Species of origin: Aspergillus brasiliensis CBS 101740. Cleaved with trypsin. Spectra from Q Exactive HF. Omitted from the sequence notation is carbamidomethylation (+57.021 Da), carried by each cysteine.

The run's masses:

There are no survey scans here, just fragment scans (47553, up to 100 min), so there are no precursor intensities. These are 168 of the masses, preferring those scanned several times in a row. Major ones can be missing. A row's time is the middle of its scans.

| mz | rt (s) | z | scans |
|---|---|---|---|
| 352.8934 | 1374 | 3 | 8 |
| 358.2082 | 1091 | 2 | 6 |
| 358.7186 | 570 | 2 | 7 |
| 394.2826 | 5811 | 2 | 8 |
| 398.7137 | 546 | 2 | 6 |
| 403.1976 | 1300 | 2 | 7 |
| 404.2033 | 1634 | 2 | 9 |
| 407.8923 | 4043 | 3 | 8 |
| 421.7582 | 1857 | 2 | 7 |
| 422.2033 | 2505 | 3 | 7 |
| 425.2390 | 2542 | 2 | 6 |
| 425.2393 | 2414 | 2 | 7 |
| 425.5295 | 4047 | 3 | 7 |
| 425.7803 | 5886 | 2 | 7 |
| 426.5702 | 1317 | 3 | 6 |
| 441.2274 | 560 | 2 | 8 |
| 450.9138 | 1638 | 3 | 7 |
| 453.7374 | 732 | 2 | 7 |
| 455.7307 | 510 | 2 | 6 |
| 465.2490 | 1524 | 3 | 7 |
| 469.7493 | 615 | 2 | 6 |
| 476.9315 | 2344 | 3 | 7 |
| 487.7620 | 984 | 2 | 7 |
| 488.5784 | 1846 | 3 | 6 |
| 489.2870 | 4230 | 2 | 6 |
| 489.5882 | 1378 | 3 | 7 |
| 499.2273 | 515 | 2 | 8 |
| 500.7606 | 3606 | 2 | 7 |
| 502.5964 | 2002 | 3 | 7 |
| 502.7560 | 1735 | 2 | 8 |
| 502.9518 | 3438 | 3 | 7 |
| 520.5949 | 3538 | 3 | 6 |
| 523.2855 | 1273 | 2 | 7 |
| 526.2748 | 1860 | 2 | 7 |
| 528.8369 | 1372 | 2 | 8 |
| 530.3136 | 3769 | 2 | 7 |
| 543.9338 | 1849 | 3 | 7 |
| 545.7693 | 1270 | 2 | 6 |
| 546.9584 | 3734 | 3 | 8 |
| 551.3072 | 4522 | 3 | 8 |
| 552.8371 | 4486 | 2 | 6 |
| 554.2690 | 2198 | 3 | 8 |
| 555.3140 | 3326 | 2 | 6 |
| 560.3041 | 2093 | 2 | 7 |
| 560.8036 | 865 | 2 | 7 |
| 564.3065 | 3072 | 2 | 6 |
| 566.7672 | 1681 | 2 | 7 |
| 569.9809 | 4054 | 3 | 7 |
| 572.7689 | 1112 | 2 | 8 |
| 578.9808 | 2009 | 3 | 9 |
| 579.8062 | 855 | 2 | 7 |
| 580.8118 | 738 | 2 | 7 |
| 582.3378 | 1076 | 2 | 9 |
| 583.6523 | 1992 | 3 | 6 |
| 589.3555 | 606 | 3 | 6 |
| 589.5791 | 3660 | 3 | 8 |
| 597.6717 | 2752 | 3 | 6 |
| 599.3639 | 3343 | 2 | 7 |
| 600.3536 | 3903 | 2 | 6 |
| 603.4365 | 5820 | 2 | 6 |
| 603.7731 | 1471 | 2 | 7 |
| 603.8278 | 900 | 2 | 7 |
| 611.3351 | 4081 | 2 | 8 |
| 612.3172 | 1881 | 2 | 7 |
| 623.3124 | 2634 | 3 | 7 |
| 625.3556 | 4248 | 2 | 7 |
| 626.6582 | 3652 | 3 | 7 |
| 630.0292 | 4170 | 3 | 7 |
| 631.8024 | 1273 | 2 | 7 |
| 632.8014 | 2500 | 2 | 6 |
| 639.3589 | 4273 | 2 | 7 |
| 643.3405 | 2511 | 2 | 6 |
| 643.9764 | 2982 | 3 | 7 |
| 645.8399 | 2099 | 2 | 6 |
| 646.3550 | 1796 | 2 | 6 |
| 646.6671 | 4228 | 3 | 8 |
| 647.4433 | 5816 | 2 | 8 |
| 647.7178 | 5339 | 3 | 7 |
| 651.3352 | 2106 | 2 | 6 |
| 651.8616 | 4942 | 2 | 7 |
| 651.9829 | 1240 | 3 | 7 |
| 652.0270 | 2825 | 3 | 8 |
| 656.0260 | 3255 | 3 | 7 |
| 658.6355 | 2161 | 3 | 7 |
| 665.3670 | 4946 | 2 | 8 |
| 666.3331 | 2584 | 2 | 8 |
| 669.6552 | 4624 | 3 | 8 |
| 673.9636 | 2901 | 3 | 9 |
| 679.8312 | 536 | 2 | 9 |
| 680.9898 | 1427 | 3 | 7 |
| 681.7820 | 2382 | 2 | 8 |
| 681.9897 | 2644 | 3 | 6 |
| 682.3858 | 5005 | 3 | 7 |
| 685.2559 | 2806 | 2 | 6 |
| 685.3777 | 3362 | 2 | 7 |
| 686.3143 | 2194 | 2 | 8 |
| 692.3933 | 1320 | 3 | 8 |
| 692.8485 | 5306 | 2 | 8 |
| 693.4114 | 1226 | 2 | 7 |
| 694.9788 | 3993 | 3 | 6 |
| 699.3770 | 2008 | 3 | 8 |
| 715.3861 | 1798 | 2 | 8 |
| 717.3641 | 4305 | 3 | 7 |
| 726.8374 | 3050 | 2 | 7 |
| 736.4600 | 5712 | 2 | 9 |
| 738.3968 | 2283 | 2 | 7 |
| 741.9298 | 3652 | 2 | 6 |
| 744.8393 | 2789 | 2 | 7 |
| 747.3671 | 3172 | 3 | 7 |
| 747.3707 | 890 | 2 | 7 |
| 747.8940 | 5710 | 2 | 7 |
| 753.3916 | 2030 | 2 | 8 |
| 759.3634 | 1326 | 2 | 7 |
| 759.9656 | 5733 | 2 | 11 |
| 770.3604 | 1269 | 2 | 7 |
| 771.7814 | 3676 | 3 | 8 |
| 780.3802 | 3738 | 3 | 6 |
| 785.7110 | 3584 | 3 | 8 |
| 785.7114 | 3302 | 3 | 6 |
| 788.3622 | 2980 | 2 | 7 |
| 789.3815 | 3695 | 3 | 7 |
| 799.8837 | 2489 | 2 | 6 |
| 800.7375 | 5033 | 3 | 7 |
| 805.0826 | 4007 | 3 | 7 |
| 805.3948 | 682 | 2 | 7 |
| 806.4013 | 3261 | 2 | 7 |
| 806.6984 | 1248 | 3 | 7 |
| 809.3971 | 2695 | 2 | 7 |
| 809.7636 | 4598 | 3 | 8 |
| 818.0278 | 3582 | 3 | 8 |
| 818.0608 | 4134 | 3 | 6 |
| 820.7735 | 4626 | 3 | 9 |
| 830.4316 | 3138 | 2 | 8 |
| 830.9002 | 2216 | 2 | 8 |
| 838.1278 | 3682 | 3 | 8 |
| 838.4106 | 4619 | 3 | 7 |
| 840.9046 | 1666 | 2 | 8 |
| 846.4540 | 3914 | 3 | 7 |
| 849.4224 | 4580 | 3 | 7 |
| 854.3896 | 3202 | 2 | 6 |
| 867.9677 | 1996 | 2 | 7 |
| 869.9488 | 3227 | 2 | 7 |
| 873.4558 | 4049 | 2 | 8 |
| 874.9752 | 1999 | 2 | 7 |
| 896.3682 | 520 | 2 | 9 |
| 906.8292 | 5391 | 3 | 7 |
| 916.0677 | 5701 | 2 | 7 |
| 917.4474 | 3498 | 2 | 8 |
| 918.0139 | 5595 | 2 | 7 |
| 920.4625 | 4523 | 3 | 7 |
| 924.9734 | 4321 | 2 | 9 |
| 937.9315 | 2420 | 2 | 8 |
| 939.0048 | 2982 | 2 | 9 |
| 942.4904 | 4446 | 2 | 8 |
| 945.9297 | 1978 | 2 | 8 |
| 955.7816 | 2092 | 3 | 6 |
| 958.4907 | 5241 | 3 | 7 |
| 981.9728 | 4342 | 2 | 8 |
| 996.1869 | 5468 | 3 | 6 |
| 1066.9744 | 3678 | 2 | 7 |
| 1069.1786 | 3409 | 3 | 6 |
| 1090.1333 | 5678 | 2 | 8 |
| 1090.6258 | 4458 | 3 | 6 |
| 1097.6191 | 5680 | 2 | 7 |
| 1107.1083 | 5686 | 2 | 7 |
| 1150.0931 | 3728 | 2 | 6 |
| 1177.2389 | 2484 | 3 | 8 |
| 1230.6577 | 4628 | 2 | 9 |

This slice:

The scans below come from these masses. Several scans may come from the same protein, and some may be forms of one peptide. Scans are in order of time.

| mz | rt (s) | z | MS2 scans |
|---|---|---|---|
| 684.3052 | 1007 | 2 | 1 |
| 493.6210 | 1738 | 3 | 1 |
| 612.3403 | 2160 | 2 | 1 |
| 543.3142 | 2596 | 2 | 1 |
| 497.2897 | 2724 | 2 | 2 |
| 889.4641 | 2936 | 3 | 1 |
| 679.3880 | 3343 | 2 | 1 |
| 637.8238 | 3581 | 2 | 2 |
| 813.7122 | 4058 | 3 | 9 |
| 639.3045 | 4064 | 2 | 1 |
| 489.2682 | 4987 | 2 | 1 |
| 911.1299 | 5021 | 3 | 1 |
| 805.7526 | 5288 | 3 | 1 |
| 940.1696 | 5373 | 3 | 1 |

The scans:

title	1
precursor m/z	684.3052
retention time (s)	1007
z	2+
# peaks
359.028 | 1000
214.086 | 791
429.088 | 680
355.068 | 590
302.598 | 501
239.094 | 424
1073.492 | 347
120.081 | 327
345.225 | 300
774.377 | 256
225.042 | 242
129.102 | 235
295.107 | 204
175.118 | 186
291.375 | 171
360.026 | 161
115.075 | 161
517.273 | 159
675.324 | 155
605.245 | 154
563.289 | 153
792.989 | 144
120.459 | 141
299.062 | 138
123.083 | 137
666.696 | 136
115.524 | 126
Suggested sequence: FM[Oxidation]NNAEQGDGIR (fairly confident)
Peak assignments:
* 1073.49 = y10
* 120.08 = imm. F
* 345.23 = y3
* 774.38 = y7
* 295.11 = b2
* 175.12 = y1
* 517.27 = y5

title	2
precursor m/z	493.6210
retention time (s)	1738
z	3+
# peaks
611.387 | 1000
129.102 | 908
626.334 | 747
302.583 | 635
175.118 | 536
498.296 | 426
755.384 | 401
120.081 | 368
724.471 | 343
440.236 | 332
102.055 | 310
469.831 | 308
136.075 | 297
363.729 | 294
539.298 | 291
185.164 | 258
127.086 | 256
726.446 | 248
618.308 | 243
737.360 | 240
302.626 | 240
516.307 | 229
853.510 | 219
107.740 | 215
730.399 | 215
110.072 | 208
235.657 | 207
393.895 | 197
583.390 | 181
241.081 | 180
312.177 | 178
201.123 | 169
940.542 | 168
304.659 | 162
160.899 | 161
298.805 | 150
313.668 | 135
Suggested sequence: VRELLLESVQHR (confident)
Peak assignments:
* 611.39 = b5
* 626.33 = y5
* 175.12 = y1
* 498.30 = b4
* 755.38 = y6
* 120.08 = b2-NH3^2
* 724.47 = b6
* 440.24 = y3
* 102.06 = imm. E
* 539.30 = y4
* 737.36 = y6-H2O
* 853.51 = b7
* 110.07 = imm. H
* 583.39 = a5
* 312.18 = y2
* 940.54 = b8
* 313.67 = y5^2

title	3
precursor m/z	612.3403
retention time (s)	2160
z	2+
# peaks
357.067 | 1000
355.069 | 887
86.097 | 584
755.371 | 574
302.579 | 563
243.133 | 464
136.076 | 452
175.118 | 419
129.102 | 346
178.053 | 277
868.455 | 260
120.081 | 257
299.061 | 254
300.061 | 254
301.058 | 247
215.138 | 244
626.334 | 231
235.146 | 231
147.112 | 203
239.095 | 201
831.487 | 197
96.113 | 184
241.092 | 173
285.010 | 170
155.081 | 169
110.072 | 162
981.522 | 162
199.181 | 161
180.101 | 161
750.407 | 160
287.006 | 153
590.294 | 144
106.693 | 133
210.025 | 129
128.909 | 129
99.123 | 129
Against scan 2, this peptide measures about 255.18 Da lighter. Recurring here: that scan's y1, y5 and y6.
Suggested sequence: ELLLESVQHR (confident)
Peak assignments:
* 86.10 = imm. L/I
* 755.37 = y6
* 243.13 = b2
* 175.12 = y1
* 868.46 = y7
* 215.14 = a2
* 626.33 = y5
* 110.07 = imm. H

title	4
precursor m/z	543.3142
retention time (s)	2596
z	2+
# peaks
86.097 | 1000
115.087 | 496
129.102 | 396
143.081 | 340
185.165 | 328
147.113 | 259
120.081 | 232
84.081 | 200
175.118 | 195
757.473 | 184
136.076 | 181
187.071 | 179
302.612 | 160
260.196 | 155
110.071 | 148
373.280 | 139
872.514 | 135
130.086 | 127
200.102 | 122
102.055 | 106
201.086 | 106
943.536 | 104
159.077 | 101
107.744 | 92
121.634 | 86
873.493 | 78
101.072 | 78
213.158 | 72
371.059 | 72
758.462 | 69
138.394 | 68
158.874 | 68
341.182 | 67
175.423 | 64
Suggested sequence: AAGEAEAILLK (confident)
Peak assignments:
* 86.10 = imm. L/I
* 115.09 = a2
* 129.10 = y1-H2O
* 143.08 = b2
* 147.11 = y1
* 84.08 = imm. K-NH3
* 757.47 = y7
* 187.07 = internal GE
* 260.20 = y2
* 373.28 = y3
* 130.09 = y1-NH3
* 200.10 = b3
* 102.06 = imm. E
* 201.09 = internal EA
* 943.54 = y9
* 159.08 = internal GE-CO

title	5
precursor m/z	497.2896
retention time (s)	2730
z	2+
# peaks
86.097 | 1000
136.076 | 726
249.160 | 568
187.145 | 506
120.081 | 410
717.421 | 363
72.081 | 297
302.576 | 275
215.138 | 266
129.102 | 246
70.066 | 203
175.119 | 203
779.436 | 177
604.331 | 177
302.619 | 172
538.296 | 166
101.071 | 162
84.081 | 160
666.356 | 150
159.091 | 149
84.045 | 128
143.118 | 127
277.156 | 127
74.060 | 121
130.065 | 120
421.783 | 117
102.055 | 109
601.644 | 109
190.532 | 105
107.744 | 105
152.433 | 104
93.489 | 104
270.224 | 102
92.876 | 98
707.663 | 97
Suggested sequence: TLLQYSIR (fairly confident)
Peak assignments:
* 86.10 = imm. L/I
* 136.08 = imm. Y
* 187.15 = a2
* 215.14 = b2
* 175.12 = y1
* 779.44 = y6
* 538.30 = y4
* 101.07 = imm. Q
* 666.36 = y5
* 84.05 = imm. Q-NH3
* 74.06 = a1

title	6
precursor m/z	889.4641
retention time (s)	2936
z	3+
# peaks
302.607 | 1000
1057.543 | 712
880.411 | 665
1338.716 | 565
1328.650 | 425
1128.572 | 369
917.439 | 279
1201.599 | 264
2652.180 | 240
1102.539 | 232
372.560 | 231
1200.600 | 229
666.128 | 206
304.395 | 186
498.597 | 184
Suggested sequence: FIADRDQAPSVQPIAPGVQEETAVK (tentative)
Peak assignments:
* 1057.54 = y10
* 1338.72 = y13
* 1328.65 = b12
* 1128.57 = y11
* 917.44 = b8
* 1201.60 = b11 iso1
* 1200.60 = b11

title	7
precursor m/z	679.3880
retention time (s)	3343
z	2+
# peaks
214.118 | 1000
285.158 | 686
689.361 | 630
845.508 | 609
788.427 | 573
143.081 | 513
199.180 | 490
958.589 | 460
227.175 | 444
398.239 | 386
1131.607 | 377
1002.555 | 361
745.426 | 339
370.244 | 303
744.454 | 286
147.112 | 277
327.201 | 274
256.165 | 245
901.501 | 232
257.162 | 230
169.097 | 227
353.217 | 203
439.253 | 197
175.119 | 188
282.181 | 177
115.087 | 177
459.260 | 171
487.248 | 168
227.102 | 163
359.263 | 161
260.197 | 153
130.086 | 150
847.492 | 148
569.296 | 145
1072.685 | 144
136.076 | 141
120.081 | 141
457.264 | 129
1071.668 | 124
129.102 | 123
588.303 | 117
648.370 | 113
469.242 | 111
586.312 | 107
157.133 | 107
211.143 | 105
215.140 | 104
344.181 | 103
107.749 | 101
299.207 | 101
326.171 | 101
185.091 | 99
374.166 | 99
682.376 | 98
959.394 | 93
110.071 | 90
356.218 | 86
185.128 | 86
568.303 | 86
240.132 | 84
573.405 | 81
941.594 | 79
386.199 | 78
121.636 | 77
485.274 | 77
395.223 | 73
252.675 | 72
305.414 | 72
Suggested sequence: ILETLVTEANVR (confident)
Peak assignments:
* 689.36 = y6
* 788.43 = y7
* 199.18 = a2
* 227.18 = b2
* 1131.61 = y10
* 1002.56 = y9
* 901.50 = y8
* 257.16 = y2-NH3
* 439.25 = b4-H2O
* 175.12 = y1
* 459.26 = y4
* 457.26 = b4
* 588.30 = y5
* 344.18 = internal LET
* 326.17 = internal LET-H2O
* 356.22 = b3
* 386.20 = y7-NH3^2
Probably mixed in: AAAALITGNTIVIK [z=2] - b2 143.08, y1 147.11, b3 214.12, y2 260.20, b4 285.16, y3 359.26, b5 398.24, y8 845.51, y9 958.59

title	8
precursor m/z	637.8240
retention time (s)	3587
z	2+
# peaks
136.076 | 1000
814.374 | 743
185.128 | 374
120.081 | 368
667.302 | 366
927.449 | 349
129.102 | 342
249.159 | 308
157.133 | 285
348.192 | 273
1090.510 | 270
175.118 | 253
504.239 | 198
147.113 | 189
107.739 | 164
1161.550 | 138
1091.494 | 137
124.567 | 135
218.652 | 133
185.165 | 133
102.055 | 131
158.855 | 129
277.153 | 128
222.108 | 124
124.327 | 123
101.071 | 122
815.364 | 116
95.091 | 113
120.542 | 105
Suggested sequence: IAYLFYAEER (confident)
Peak assignments:
* 136.08 = imm. Y
* 814.37 = y6
* 185.13 = b2
* 120.08 = imm. F
* 667.30 = y5
* 927.45 = y7
* 249.16 = internal YL-CO
* 157.13 = a2
* 348.19 = b3
* 1090.51 = y8
* 175.12 = y1
* 504.24 = y4
* 1161.55 = y9
* 102.06 = imm. E
* 277.15 = internal YL

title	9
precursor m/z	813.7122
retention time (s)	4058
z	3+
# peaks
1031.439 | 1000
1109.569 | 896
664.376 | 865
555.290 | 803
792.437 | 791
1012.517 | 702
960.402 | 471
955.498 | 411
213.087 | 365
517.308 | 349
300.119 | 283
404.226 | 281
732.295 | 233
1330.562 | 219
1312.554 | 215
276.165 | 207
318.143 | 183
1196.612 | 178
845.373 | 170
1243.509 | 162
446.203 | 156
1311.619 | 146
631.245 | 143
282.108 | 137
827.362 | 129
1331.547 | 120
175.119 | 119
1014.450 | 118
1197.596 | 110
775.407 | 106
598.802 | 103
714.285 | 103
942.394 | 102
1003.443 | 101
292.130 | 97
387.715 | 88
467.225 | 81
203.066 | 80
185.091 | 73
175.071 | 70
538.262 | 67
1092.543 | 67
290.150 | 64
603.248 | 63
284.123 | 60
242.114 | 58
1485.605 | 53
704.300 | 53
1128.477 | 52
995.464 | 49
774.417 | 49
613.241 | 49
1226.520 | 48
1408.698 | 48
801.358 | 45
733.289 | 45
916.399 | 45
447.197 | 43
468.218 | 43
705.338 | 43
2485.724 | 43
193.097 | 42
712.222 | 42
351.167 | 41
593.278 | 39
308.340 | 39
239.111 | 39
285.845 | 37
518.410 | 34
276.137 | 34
Suggested sequence: no peptide assigned

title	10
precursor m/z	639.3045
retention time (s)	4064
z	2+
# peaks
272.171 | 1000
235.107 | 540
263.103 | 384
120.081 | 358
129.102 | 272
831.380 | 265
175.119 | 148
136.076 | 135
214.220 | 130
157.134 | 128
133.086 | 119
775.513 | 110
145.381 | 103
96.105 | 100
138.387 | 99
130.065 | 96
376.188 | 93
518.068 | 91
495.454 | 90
Suggested sequence: DFLASLDEDPR (confident)
Peak assignments:
* 272.17 = y2
* 235.11 = a2
* 263.10 = b2
* 120.08 = imm. F
* 831.38 = y7
* 175.12 = y1
* 376.19 = b3

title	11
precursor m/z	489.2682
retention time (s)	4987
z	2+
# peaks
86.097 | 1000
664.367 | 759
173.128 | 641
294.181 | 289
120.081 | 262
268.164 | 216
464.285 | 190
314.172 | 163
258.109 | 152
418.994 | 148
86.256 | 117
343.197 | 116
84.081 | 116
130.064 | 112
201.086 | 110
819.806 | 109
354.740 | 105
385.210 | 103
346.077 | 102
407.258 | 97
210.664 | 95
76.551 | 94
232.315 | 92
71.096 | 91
Suggested sequence: [Acetyl]-ASIAEGLFK (confident)
Peak assignments:
* 86.10 = imm. L/I
* 664.37 = y6
* 294.18 = y2
* 120.08 = imm. F
* 464.29 = y4
* 314.17 = b3
* 258.11 = internal AEG
* 84.08 = imm. K-NH3
* 201.09 = b2
* 385.21 = b4
* 407.26 = y3

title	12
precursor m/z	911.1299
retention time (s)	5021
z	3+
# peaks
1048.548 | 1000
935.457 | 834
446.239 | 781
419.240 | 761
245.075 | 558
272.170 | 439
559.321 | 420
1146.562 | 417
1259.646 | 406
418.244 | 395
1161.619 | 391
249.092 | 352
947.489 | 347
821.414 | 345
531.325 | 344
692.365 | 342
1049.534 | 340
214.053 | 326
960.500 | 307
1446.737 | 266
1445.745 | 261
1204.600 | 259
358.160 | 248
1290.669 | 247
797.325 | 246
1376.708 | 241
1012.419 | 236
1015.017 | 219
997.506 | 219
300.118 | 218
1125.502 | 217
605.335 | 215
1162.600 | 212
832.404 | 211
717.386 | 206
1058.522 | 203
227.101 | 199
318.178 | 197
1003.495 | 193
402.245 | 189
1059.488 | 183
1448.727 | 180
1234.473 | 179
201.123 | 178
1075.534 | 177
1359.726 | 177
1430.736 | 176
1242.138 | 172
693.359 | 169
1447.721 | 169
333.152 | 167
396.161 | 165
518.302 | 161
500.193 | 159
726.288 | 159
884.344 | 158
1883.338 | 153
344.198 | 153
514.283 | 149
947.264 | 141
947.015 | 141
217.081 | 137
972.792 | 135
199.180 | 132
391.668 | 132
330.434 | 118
Suggested sequence: GFLGAIPEPSDAEASQILNESSVFPR (fairly confident)
Peak assignments:
* 1048.55 = y9
* 935.46 = y8
* 446.24 = b5
* 419.24 = y3
* 272.17 = y2
* 559.32 = b6
* 418.24 = a5
* 1161.62 = y10
* 821.41 = y7
* 531.33 = a6
* 692.37 = y6
* 1376.71 = y12
* 300.12 = internal PSD
* 605.34 = y5
* 318.18 = b3
* 1448.73 = y13 iso1
* 1430.74 = y13-NH3
* 1447.72 = y13
* 518.30 = y4
* 500.19 = internal PSDAE
Probably mixed in: TM[Oxidation]FNNLVTFSISVIADKDLSDQVR [z=3] - y3 402.25, y6 717.39, y8 960.50, y9 1075.53, y10 1146.56, y11 1259.65, y13 1445.75

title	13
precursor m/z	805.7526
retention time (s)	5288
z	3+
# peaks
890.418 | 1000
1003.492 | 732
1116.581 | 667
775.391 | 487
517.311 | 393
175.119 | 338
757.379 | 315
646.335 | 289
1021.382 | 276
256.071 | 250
Suggested sequence: TAEWLGVDLQSVLLDEEAIASR (fairly confident)
Peak assignments:
* 890.42 = y8
* 1003.49 = y9
* 1116.58 = y10
* 775.39 = y7
* 517.31 = y5
* 175.12 = y1
* 757.38 = b7

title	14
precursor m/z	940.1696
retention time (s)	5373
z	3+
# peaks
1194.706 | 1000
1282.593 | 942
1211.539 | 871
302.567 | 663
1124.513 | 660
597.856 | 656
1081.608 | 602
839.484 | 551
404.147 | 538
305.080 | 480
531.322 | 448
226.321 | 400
Suggested sequence: KEQLVQIIEIVATAASTFDDDGISVR (fairly confident)
Peak assignments:
* 1194.71 = b10
* 1282.59 = y12
* 1211.54 = y11
* 1124.51 = y10
* 597.86 = b10^2
* 1081.61 = b9
* 839.48 = b7
* 531.32 = y5

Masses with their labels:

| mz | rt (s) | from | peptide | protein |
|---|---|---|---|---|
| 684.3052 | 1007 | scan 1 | FM[Oxidation]NNAEQGDGIR | VWFA domain-containing protein (A0A1L9UGZ4) |
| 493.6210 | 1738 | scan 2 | VRELLLESVQHR | Glutamine amidotransferase type-2 domain-containing protein (A0A1L9UEC3) |
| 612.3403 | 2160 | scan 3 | ELLLESVQHR | Glutamine amidotransferase type-2 domain-containing protein (A0A1L9UEC3) |
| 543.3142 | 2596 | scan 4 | AAGEAEAILLK | Band 7 domain-containing protein (A0A1L9UQF1) |
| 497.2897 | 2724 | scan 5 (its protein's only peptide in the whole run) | TLLQYSIR | Chromo domain-containing protein (A0A1L9UCG3) (rests on one peptide) |
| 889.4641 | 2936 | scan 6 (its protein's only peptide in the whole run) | FIADRDQAPSVQPIAPGVQEETAVK (uncertain) | Dihydrolipoamide acetyltransferase component of pyruvate dehydrogenase complex (A0A1L9UDD2), if the peptide is right (rests on one peptide) |
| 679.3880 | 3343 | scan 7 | ILETLVTEANVR | Glutamine amidotransferase type-2 domain-containing protein (A0A1L9UEC3) |
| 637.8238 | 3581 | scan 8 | IAYLFYAEER | HMG box domain-containing protein (A0A1L9UQQ8) |
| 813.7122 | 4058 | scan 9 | unknown | - |
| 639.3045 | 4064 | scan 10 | DFLASLDEDPR | VWFA domain-containing protein (A0A1L9UGZ4) |
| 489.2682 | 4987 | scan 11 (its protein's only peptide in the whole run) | [Acetyl]-ASIAEGLFK | Pre-mRNA-processing protein 45 (A0A1L9UCL8) (rests on one peptide) |
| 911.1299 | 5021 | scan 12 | GFLGAIPEPSDAEASQILNESSVFPR | Glutamine amidotransferase type-2 domain-containing protein (A0A1L9UEC3) |
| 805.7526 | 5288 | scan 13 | TAEWLGVDLQSVLLDEEAIASR | Glutamine amidotransferase type-2 domain-containing protein (A0A1L9UEC3) |
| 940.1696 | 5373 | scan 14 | KEQLVQIIEIVATAASTFDDDGISVR | VWFA domain-containing protein (A0A1L9UGZ4) |

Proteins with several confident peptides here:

- Scans 1, 10 and 14: 3 peptides of VWFA domain-containing protein (ASPBRDRAFT_178676, A0A1L9UGZ4). These scans cover residues 200-237 and 337-347 of its 523 residues.
- Scans 2, 3, 7, 12 and 13: 5 peptides of Glutamine amidotransferase type-2 domain-containing protein (ASPBRDRAFT_56754, A0A1L9UEC3). These scans cover residues 252-263, 330-351, 437-462 and 610-621 of its 690 residues.